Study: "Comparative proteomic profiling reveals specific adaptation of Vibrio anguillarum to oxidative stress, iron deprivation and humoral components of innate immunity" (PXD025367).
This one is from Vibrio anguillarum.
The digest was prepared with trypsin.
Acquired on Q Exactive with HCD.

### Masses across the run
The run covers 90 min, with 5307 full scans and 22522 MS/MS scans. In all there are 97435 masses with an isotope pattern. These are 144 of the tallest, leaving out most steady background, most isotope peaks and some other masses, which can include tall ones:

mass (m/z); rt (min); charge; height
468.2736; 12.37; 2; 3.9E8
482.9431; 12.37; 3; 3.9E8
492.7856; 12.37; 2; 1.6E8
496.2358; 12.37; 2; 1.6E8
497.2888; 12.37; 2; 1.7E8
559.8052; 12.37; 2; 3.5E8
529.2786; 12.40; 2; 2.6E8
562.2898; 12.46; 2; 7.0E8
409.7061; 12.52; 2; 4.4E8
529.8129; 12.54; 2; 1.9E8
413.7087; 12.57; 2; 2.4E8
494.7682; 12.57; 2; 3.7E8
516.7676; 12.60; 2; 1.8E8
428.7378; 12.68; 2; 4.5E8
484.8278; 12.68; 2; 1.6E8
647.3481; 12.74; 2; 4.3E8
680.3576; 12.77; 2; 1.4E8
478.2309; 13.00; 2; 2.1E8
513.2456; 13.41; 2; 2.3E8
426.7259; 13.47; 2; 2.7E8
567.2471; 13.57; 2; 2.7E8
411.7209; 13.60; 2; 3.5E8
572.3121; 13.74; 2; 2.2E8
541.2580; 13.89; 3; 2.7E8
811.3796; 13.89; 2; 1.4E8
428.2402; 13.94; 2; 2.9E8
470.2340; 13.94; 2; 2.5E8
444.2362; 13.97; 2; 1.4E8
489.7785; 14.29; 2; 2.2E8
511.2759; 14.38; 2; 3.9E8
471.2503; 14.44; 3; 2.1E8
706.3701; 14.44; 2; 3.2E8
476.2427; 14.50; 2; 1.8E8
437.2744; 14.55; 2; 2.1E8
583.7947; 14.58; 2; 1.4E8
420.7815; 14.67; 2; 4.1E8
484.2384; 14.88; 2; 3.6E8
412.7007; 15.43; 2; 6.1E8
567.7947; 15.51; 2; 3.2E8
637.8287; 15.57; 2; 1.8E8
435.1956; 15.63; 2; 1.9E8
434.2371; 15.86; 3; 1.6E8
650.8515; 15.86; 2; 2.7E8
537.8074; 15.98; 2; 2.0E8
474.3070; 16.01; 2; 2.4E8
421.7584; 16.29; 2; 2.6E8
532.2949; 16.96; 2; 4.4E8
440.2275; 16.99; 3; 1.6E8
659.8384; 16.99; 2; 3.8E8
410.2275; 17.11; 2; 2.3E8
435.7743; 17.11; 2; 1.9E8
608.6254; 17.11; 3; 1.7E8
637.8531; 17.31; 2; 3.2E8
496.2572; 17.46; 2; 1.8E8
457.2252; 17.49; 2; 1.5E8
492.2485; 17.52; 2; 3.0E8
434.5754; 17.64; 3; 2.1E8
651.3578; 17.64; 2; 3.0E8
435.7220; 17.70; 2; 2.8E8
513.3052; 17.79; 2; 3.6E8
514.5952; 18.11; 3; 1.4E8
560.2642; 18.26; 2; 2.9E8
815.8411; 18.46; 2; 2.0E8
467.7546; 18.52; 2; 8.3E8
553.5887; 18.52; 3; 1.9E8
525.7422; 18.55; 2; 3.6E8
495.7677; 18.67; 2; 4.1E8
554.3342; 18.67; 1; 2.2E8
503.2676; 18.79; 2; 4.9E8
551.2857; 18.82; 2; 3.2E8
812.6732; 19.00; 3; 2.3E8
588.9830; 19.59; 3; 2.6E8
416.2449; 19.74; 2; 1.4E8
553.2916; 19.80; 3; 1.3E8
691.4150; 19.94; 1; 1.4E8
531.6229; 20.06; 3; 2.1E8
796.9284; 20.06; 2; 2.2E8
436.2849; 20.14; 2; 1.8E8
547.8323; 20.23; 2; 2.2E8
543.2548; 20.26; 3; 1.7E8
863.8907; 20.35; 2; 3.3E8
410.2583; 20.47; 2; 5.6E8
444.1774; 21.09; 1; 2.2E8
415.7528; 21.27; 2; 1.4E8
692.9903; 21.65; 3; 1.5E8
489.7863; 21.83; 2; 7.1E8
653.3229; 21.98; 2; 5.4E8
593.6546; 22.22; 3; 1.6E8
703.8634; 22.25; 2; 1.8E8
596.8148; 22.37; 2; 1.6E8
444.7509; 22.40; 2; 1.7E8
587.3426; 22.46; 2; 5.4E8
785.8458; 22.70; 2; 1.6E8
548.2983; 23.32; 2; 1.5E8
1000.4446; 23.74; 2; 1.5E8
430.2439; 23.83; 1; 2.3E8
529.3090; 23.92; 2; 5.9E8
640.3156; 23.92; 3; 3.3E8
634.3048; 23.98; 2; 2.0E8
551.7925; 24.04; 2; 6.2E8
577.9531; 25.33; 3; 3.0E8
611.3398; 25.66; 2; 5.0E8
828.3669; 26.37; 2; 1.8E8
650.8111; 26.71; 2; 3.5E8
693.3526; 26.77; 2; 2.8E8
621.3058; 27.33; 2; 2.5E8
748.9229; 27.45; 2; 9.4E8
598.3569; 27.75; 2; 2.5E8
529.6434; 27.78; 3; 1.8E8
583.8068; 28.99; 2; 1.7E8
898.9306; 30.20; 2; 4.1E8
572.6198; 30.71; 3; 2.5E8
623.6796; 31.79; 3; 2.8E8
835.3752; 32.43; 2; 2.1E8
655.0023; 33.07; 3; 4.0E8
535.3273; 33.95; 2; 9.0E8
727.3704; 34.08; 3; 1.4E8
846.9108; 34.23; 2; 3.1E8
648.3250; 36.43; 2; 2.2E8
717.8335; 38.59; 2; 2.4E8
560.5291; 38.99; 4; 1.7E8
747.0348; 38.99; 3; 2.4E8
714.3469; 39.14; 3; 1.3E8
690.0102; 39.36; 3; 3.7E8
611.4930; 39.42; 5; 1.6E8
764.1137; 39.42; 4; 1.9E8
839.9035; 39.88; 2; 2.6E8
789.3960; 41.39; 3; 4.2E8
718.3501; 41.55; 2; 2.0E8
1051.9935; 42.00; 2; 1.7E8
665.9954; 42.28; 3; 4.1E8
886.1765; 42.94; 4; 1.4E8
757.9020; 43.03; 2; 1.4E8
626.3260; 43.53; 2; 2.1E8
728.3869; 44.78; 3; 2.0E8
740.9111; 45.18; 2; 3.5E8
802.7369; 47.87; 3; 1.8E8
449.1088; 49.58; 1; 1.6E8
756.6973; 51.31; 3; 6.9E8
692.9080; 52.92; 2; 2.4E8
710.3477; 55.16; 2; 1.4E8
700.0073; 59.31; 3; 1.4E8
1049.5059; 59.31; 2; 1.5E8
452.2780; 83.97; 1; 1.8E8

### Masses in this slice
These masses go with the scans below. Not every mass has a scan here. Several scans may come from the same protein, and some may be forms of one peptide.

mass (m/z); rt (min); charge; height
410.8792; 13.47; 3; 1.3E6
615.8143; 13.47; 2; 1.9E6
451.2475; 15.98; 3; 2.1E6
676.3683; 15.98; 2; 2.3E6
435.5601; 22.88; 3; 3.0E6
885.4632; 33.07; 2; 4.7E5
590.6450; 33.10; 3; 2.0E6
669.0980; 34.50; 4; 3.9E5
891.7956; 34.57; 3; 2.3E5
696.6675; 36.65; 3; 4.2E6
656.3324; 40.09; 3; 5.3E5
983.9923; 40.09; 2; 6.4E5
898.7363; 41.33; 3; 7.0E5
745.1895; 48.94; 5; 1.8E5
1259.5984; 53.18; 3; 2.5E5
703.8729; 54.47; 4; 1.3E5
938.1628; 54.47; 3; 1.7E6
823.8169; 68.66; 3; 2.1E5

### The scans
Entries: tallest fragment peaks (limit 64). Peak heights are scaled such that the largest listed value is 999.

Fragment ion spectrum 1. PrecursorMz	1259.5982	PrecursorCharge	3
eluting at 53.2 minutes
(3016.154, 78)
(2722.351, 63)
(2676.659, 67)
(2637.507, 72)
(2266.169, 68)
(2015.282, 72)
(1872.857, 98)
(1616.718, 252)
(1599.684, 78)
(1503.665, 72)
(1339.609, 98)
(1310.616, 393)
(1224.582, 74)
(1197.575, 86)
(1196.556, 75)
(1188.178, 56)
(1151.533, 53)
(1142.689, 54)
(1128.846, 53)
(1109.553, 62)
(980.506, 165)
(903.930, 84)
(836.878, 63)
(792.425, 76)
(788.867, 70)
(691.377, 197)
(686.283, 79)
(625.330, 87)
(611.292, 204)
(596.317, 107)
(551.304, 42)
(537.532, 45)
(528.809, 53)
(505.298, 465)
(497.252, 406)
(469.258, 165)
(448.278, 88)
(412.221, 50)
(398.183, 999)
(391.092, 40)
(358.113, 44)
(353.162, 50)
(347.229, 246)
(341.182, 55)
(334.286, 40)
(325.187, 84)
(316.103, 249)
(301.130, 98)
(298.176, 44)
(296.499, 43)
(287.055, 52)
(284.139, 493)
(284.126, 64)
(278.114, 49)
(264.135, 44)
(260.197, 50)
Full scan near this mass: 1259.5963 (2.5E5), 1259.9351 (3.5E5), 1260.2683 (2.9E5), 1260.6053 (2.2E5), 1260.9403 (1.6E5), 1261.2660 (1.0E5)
Ion assignments: 260.20: y2; 347.23: y3; 448.28: y4; 505.30: y5; 691.38: y6; 792.43: y7; 980.51: y9; 1109.55: y10; 1224.58: y11; 1339.61: y12; 1616.72: y14; 1197.58: y33 3+; 686.28: b7; 1196.56: b12; 1310.62: b13; 903.93: b17 2+; 1599.68: y14-NH3; 788.87: b15-NH3 2+; 325.19: int PLN; 398.18: int NPW; 412.22: int PLNS; 497.25: int VNPW; 596.32: int PWNVV; 625.33: int PLNSVN
Call: GEDGNGRPLNSVNPWNVVAALNYDDESTTWGTSLK
Match confidence: good, 90%
Protein: TonB-dependent hemoglobin/transferrin/lactoferrin family receptor (ERJ77_00880, A0AAW4B8U5)

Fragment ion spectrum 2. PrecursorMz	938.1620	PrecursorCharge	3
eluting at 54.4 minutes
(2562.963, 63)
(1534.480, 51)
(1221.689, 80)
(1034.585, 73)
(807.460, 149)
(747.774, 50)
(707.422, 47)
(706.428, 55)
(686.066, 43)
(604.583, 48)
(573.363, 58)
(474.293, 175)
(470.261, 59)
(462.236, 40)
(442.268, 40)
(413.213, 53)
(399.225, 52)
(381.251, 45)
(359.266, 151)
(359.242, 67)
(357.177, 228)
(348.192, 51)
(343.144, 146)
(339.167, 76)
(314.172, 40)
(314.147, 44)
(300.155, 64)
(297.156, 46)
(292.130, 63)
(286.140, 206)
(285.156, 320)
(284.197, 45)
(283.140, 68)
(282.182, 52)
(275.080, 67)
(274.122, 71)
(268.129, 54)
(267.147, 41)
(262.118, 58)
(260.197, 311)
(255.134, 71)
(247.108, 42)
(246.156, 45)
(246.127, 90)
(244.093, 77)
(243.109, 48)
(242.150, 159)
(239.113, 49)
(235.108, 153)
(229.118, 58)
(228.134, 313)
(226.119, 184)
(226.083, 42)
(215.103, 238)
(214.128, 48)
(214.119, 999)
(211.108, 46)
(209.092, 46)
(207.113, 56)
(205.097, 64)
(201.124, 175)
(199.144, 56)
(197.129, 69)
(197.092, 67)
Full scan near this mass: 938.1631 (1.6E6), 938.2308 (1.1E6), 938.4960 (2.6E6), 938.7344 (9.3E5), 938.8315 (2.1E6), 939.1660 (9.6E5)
Ion assignments: 260.20: y2; 359.27: y3; 474.29: y4; 573.36: y5; 807.46: y7; 1034.59: y9; 214.12: b2; 285.16: b3; 197.09: b2-NH3; 267.15: b3-H2O; 268.13: b3-NH3; 286.14: int AVD; 314.15: int ANQ; 314.17: int VDV; 413.21: int VANQ; 462.24: int VQYA
Call: NVANQVIHTDLNC(cam)LSVVQYAVDVLK
Match confidence: good, 90%
Protein: Carbonic anhydrase (can, A0A191W1L0)

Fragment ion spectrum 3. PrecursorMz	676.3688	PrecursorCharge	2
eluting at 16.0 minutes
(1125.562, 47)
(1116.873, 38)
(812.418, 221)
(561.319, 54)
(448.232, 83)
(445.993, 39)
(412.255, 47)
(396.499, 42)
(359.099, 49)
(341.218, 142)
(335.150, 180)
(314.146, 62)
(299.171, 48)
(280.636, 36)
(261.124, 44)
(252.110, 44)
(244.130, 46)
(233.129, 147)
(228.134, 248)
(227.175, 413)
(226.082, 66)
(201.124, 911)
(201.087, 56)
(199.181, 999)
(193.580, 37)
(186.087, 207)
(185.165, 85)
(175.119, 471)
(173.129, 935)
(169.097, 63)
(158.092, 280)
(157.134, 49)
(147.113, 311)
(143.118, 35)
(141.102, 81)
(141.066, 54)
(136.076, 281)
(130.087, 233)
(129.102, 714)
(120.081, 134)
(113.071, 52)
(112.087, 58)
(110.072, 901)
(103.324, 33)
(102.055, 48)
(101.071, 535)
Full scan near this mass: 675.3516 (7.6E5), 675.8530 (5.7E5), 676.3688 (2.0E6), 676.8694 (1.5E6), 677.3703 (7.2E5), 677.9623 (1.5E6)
Ion assignments: 175.12: y1; 335.15: y2; 448.23: y3; 561.32: y4; 812.42: y6; 1125.56: y9; 227.18: b2; 341.22: b3; 412.26: b4; 158.09: y1-NH3; 199.18: a2; 299.17: int LNA; 314.15: int NAQ; 101.07: immonium Q; 110.07: immonium H; 112.09: immonium R-NH3
Call: ILNAQHNLLC(cam)R
Match confidence: firm, 99%
Protein: Carbonic anhydrase (can, A0A191W1L0)

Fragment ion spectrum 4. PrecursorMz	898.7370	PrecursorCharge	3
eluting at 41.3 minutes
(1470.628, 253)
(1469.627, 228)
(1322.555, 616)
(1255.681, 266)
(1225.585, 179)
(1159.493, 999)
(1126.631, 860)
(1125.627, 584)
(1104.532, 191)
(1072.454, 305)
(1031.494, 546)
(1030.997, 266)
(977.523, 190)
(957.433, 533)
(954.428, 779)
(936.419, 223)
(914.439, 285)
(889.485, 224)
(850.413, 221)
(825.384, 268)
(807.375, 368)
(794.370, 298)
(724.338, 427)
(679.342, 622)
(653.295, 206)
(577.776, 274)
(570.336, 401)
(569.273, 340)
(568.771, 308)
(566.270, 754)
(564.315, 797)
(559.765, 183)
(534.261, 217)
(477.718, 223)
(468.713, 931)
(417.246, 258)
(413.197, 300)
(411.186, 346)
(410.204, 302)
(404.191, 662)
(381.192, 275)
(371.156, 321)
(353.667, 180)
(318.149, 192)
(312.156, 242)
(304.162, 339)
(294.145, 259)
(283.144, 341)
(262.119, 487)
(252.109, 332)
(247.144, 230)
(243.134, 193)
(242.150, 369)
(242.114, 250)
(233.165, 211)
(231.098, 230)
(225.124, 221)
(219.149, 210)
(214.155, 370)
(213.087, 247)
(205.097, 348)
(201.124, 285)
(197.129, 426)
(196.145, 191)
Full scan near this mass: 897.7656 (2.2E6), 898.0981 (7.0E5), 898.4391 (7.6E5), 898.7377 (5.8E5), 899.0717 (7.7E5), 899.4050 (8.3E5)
Ion assignments: 304.16: y2; 417.25: y3; 564.32: y4; 679.34: y5; 794.37: y6; 957.43: y7; 1072.45: y8; 1159.49: y9; 1322.56: y10; 1469.63: y11; 252.11: b2; 566.27: b5; 653.30: b6; 724.34: b7; 825.38: b8; 413.20: b8 2+; 954.43: b9; 477.72: b9 2+; 534.26: b10 2+; 577.78: b11 2+; 1225.59: b12; 318.15: b6-H2O 2+; 353.67: b7-H2O 2+; 807.38: b8-H2O; 404.19: b8-H2O 2+; 936.42: b9-H2O; 468.71: b9-H2O 2+; 568.77: b11-H2O 2+; 201.12: int IS; 213.09: int TE-H2O; 225.12: int EI-H2O; 231.10: int TE; 243.13: int EI; 569.27: b11-H2O 2+ iso1; 1470.63: y11 iso1
Call: HNTNVSATEISAFYSDYDDFIER
Match confidence: firm, 99%
Protein: TonB-dependent hemoglobin/transferrin/lactoferrin family receptor (ERJ77_00880, A0AAW4B8U5)

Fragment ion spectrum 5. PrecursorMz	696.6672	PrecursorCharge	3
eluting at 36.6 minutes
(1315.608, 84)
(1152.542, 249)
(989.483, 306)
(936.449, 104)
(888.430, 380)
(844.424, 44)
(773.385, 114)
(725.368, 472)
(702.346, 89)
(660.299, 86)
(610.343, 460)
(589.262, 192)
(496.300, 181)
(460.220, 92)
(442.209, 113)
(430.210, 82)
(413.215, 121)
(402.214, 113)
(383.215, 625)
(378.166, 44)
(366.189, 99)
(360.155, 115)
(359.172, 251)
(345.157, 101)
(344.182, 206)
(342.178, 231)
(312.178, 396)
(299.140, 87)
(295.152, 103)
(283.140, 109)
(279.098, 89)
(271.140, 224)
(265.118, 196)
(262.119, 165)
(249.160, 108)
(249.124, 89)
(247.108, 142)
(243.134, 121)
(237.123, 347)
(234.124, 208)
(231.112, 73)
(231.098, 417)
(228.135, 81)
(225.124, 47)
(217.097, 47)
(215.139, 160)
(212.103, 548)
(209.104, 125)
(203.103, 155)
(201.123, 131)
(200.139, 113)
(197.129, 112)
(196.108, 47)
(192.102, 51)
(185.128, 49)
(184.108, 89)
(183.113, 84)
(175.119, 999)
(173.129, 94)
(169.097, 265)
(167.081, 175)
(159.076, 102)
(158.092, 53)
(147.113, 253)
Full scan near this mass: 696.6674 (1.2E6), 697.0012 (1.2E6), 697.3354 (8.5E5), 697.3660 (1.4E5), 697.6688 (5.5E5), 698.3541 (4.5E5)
Ion assignments: 175.12: y1; 312.18: y2; 383.22: y3; 496.30: y4; 610.34: y5; 725.37: y6; 888.43: y7; 989.48: y8; 1152.54: y9; 1315.61: y10; 169.10: b2; 283.14: b3; 430.21: b4; 660.30: b6; 773.39: b7; 936.45: b8; 158.09: y1-NH3; 295.15: y2-NH3; 366.19: y3-NH3; 402.21: a4; 184.11: int PN-CO; 185.13: int IA; 200.14: int NI-CO; 203.10: int TE-CO; 209.10: int AH; 212.10: int PN; 215.14: int EL-CO; 225.12: int EL-H2O; 228.14: int NI; 231.10: int TE; 231.11: int FT-H2O; 234.12: int NF-CO; 237.12: int YT-CO; 243.13: int EL; 247.11: int YT-H2O; 249.12: int FT; 262.12: int NF; 265.12: int YT; 279.10: int YD; 344.18: int TEL; 359.17: int PNF; 360.16: int FTE-H2O; 378.17: int FTE; 460.22: int PNFT; 589.26: int PNFTE; 702.35: int PNFTEL
Call: APNFTELYYTYDNIAHR
Match confidence: firm, 99%
Protein: TonB-dependent hemoglobin/transferrin/lactoferrin family receptor (ERJ77_00880, A0AAW4B8U5)

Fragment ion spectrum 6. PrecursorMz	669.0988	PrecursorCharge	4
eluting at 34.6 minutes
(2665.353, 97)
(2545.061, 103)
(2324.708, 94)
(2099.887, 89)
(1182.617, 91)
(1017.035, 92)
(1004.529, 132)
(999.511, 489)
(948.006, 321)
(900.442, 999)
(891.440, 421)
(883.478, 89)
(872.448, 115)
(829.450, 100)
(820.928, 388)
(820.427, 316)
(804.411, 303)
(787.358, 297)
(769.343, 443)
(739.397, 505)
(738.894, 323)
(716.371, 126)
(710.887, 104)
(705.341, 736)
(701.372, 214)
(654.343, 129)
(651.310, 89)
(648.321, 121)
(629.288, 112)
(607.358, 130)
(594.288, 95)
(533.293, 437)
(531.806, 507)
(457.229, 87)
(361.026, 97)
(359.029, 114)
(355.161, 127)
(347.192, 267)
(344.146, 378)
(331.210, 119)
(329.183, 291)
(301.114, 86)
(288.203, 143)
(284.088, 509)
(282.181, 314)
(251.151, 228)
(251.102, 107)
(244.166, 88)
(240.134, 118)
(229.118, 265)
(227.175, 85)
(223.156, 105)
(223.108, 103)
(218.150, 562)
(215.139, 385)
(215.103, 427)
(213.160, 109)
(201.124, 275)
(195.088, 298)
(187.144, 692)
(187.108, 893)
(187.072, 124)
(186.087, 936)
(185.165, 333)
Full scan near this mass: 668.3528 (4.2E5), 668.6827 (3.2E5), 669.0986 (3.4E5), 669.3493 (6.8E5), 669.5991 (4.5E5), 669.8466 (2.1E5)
Ion assignments: 331.21: y3; 607.36: y5; 531.81: y9 2+; 738.89: y13 2+; 820.43: y14 2+; 948.01: y17 2+; 186.09: b2; 301.11: b3; 701.37: y12-H2O 2+; 284.09: b3-NH3; 344.15: int DVE; 457.23: int DVEL; 739.40: y13 2+ iso1; 820.93: y14 2+ iso1
Call: GQDVELHGVVYGIEDGRLEYLGVR
Match confidence: good, 90%
Protein: Carbonic anhydrase (can, A0A191W1L0)

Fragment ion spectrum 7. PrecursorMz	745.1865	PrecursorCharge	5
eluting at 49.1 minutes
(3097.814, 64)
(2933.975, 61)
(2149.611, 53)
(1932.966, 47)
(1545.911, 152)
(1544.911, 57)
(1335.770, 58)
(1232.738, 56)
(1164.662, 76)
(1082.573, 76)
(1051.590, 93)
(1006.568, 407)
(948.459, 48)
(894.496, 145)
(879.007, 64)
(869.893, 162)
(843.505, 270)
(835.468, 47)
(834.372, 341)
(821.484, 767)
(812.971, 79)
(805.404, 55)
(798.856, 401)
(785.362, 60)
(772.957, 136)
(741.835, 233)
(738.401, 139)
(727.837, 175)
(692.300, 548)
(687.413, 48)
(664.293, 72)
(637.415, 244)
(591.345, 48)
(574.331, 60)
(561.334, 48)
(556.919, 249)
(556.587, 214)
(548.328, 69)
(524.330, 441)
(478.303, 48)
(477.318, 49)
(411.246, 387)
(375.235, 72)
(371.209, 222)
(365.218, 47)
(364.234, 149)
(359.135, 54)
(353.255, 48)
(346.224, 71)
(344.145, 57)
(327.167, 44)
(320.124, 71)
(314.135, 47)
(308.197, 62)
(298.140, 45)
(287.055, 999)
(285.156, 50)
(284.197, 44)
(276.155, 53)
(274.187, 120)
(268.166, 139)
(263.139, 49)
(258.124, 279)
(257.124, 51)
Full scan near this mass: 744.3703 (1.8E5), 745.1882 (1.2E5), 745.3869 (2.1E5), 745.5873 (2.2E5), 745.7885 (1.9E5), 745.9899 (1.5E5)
Ion assignments: 274.19: y2; 411.25: y3; 524.33: y4; 637.42: y5; 1164.66: y9; 1544.91: y13; 772.96: y13 2+; 821.48: y14 2+; 364.23: b3; 477.32: b4; 692.30: b12 2+; 741.84: b13 2+; 798.86: b14 2+; 834.37: b15 2+; 556.59: b15 3+; 869.89: b16 2+; 812.97: y14-NH3 2+; 346.22: b3-H2O; 257.12: int NAA; 268.17: int PLG; 284.20: int LGL; 285.16: int VNA; 308.20: int PPL; 365.22: int PPLG; 478.30: int PPLGL; 556.92: b15 3+ iso1
Call: HIIIC(cam)GHYDC(cam)GGVNAAIDNPPLGLINNWLLHVR
Match confidence: good, 90%
Protein: Carbonic anhydrase (can, A0A191W1L0)

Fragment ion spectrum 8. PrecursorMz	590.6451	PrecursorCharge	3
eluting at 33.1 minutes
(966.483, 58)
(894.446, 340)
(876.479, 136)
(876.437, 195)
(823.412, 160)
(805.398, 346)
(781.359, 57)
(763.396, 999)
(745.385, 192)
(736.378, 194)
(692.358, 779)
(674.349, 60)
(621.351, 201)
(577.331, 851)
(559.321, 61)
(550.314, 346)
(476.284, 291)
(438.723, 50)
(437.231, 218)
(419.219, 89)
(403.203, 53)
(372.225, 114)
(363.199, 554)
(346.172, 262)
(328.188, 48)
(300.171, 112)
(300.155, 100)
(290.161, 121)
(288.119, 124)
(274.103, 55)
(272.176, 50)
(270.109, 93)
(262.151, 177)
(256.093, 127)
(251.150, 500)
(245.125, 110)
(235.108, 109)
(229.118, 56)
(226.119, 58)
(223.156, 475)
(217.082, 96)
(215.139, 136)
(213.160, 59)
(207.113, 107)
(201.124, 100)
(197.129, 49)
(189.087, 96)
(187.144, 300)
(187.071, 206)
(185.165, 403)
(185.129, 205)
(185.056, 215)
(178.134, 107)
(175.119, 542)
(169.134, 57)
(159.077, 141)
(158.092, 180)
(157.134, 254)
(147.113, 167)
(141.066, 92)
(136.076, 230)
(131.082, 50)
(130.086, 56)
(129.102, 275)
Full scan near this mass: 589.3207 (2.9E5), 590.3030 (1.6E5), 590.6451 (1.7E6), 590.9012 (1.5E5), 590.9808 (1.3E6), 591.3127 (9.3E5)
Ion assignments: 175.12: y1; 262.15: y2; 363.20: y3; 476.28: y4; 577.33: y5; 692.36: y6; 763.40: y7; 876.48: y8; 251.15: b2; 437.23: b3; 550.31: b4; 621.35: b5; 736.38: b6; 823.41: b7; 894.45: b8; 158.09: y1-NH3; 245.13: y2-NH3; 346.17: y3-NH3; 559.32: y5-H2O; 674.35: y6-H2O; 745.39: y7-H2O; 419.22: b3-H2O; 805.40: b7-H2O; 403.20: b7-H2O 2+; 876.44: b8-H2O; 438.72: b8-H2O 2+; 223.16: a2; 131.08: int SA-CO; 141.07: int SA-H2O; 157.13: int LA-CO; 159.08: int SA; 185.13: int LA; 187.07: int AD; 187.14: int TI-CO; 189.09: int TS; 197.13: int TI-H2O; 215.14: int TI; 217.08: int DT; 256.09: int ADS-H2O; 270.11: int ADT-H2O; 272.18: int IW-CO; 274.10: int ADS; 288.12: int ADT; 300.16: int LAD; 300.17: int IW
Call: HIWLADSAIADTITSR
Match confidence: firm, 99%
Protein: TonB-dependent hemoglobin/transferrin/lactoferrin family receptor (ERJ77_00880, A0AAW4B8U5)

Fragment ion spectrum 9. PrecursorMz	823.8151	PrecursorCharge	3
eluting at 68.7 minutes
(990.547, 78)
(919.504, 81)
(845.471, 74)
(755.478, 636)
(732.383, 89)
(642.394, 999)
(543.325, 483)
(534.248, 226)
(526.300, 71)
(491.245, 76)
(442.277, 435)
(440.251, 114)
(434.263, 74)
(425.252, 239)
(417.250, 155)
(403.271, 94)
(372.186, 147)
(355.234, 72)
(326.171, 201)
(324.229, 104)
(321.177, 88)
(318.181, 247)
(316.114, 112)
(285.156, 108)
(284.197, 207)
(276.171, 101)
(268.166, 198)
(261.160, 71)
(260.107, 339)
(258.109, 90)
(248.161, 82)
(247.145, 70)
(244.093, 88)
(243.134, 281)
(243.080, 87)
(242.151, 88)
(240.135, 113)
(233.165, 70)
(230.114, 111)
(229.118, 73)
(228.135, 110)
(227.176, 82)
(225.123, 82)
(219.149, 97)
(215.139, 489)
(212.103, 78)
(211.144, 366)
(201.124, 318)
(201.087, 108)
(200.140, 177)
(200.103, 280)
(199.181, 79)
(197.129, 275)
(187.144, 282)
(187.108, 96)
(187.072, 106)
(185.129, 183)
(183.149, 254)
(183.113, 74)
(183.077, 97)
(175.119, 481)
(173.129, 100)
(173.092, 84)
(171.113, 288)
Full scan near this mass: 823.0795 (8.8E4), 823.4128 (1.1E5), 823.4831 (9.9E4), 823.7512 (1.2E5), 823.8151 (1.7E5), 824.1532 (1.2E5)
Ion assignments: 175.12: y1; 442.28: y4; 543.33: y5; 642.39: y6; 755.48: y7; 171.11: b2; 284.20: b3; 425.25: y4-NH3; 526.30: y5-NH3; 268.17: int PGL; 285.16: int GNL; 318.18: int GLF; 372.19: int LSGN; 417.25: int GLFV
Call: IGLFVQDEITLLSGNLIVTPGLR at M+1
Match confidence: good, 90%
Protein: TonB-dependent hemoglobin/transferrin/lactoferrin family receptor (ERJ77_00880, A0AAW4B8U5)

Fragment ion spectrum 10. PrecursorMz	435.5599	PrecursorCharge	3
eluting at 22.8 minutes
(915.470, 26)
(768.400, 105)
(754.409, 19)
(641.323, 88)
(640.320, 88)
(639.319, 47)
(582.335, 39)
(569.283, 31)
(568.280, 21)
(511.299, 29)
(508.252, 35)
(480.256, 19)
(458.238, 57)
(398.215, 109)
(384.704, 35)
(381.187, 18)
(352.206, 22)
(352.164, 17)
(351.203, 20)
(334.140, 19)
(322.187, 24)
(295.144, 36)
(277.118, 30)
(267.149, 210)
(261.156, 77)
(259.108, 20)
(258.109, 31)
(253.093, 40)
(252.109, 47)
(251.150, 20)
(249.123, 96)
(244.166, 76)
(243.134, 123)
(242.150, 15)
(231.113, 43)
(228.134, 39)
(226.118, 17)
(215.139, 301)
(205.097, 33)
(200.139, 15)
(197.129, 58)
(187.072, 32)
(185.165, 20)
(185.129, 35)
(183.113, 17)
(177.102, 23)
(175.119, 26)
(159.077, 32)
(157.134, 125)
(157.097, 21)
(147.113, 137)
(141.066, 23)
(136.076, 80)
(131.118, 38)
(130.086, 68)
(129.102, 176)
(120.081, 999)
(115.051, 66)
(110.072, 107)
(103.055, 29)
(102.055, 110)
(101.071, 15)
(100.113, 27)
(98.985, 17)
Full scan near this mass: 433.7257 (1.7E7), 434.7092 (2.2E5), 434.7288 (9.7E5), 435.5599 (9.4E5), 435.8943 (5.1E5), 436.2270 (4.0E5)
Ion assignments: 147.11: y1; 261.16: y2; 398.22: y3; 511.30: y4; 582.34: y5; 768.40: y7; 384.70: y7 2+; 915.47: y8; 458.24: y8 2+; 243.13: b2; 129.10: y1-H2O; 130.09: y1-NH3; 381.19: y3-NH3; 215.14: a2; 157.13: int AL-CO; 159.08: int GE-CO; 177.10: int FG-CO; 185.13: int AL; 187.07: int GE; 205.10: int FG; 249.12: int EF-CO; 251.15: int LH; 252.11: int HN; 258.11: int GEA; 259.11: int EF-H2O; 267.15: int FF-CO; 277.12: int EF; 295.14: int FF; 322.19: int ALH; 334.14: int FGE; 352.16: int FFG; 102.06: immonium E; 110.07: immonium H; 120.08: immonium F
Call: LEFFGEALHNK
Match confidence: firm, 99%
Protein: TonB-dependent hemoglobin/transferrin/lactoferrin family receptor (ERJ77_00880, A0AAW4B8U5)

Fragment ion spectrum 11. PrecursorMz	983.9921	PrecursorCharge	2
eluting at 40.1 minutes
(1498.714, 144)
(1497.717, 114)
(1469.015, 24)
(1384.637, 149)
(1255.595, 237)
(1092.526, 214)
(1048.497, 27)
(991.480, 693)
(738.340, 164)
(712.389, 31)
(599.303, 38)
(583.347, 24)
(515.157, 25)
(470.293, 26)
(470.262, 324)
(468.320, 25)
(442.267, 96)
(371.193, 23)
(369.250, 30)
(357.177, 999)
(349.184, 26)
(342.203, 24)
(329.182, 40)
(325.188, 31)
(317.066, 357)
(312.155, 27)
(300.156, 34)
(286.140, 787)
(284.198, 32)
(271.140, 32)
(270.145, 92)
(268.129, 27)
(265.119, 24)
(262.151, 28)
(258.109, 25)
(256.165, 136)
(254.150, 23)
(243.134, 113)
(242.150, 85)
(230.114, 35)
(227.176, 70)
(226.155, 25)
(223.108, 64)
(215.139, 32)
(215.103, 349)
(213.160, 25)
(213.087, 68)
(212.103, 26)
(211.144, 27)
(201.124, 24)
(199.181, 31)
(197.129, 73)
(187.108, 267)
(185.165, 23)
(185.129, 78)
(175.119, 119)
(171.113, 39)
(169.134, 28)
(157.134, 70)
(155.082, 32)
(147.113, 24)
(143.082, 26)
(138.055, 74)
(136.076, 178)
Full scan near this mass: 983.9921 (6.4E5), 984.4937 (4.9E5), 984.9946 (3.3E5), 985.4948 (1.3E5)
Ion assignments: 175.12: y1; 262.15: y2; 349.18: y3; 738.34: y7; 991.48: y10; 1092.53: y11; 1255.60: y12; 1384.64: y13; 1497.72: y14; 215.10: b2; 286.14: b3; 357.18: b4; 470.26: b5; 583.35: b6; 712.39: b7; 268.13: b3-H2O; 187.11: a2; 329.18: a4; 442.27: a5; 143.08: int AA; 155.08: int PG; 157.13: int AI-CO; 171.11: int VA; 185.13: int AI; 199.18: int IL-CO; 215.14: int LE-CO; 227.18: int IL; 242.15: int VAA; 243.13: int LE; 254.15: int PGV; 256.17: int AAI; 265.12: int YT; 369.25: int AAIL; 136.08: immonium Y; 1498.71: y14 iso1
Call: DVAAILEYTPGVSTNSSSR
Match confidence: firm, 99%
Protein: TonB-dependent hemoglobin/transferrin/lactoferrin family receptor (ERJ77_00880, A0AAW4B8U5)

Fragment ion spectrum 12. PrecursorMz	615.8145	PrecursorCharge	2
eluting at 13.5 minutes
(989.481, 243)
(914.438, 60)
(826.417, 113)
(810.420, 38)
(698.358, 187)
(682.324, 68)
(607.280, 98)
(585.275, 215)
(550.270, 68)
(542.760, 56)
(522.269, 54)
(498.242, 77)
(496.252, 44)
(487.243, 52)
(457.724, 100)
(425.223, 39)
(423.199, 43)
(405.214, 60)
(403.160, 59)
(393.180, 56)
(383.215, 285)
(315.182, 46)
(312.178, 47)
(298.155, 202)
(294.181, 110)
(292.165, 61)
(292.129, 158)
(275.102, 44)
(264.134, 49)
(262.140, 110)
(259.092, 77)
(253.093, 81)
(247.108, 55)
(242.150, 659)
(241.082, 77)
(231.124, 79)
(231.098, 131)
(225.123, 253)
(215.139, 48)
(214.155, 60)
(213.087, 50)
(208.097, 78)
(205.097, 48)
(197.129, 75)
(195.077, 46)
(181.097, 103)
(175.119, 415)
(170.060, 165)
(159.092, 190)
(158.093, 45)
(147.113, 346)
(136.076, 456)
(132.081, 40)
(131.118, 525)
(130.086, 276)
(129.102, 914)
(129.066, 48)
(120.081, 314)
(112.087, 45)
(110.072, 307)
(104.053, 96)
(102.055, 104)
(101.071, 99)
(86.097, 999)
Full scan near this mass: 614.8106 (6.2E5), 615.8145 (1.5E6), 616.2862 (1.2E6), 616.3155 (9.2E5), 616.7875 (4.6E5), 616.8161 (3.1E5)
Ion assignments: 175.12: y1; 312.18: y2; 383.22: y3; 498.24: y4; 585.28: y5; 698.36: y6; 826.42: y7; 989.48: y8; 242.15: b2; 405.21: b3; 158.09: y1-NH3; 550.27: y9-H2O 2+; 225.12: b2-NH3; 214.16: a2; 264.13: int QY-CO; 292.13: int QY; 86.10: immonium L/I; 101.07: immonium Q; 110.07: immonium H; 112.09: immonium R-NH3; 136.08: immonium Y
Call: LQYQLSDAHR
Match confidence: firm, 99%
Protein: TonB-dependent hemoglobin/transferrin/lactoferrin family receptor (ERJ77_00880, A0AAW4B8U5)

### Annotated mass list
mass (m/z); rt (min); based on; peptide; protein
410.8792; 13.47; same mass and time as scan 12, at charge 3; LQYQLSDAHR; TonB-dependent hemoglobin/transferrin/lactoferrin family receptor (A0AAW4B8U5)
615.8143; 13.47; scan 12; LQYQLSDAHR; TonB-dependent hemoglobin/transferrin/lactoferrin family receptor (A0AAW4B8U5)
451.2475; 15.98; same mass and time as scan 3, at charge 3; ILNAQHNLLC(cam)R; can
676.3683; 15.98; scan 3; ILNAQHNLLC(cam)R; can
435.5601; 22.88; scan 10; LEFFGEALHNK; TonB-dependent hemoglobin/transferrin/lactoferrin family receptor (A0AAW4B8U5)
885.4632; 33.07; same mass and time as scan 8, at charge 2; HIWLADSAIADTITSR; TonB-dependent hemoglobin/transferrin/lactoferrin family receptor (A0AAW4B8U5)
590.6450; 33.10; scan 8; HIWLADSAIADTITSR; TonB-dependent hemoglobin/transferrin/lactoferrin family receptor (A0AAW4B8U5)
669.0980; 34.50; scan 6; GQDVELHGVVYGIEDGRLEYLGVR; can
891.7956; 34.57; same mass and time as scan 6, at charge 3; GQDVELHGVVYGIEDGRLEYLGVR; can
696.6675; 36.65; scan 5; APNFTELYYTYDNIAHR; TonB-dependent hemoglobin/transferrin/lactoferrin family receptor (A0AAW4B8U5)
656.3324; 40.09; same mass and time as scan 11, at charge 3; DVAAILEYTPGVSTNSSSR; TonB-dependent hemoglobin/transferrin/lactoferrin family receptor (A0AAW4B8U5)
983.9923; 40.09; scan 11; DVAAILEYTPGVSTNSSSR; TonB-dependent hemoglobin/transferrin/lactoferrin family receptor (A0AAW4B8U5)
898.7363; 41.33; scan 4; HNTNVSATEISAFYSDYDDFIER; TonB-dependent hemoglobin/transferrin/lactoferrin family receptor (A0AAW4B8U5)
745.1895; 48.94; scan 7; HIIIC(cam)GHYDC(cam)GGVNAAIDNPPLGLINNWLLHVR; can
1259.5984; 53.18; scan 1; GEDGNGRPLNSVNPWNVVAALNYDDESTTWGTSLK; TonB-dependent hemoglobin/transferrin/lactoferrin family receptor (A0AAW4B8U5)
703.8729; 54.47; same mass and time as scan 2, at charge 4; NVANQVIHTDLNC(cam)LSVVQYAVDVLK; can
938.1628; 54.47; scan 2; NVANQVIHTDLNC(cam)LSVVQYAVDVLK; can
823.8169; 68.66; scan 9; IGLFVQDEITLLSGNLIVTPGLR at M+1; TonB-dependent hemoglobin/transferrin/lactoferrin family receptor (A0AAW4B8U5)

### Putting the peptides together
- Scans 1, 4, 5, 8, 9, 10, 11 and 12: 8 peptides of TonB-dependent hemoglobin/transferrin/lactoferrin family receptor (ERJ77_00880, A0AAW4B8U5). These scans cover residues 63-81, 238-258, 286-301, 405-427, 477-493, 516-538 and 592-626 of its 716 residues.
- Scans 2, 3, 6 and 7: 4 peptides of Carbonic anhydrase (can, A0A191W1L0). These scans cover residues 65-89, 92-124, 171-194 and 212-222 of its 222 residues.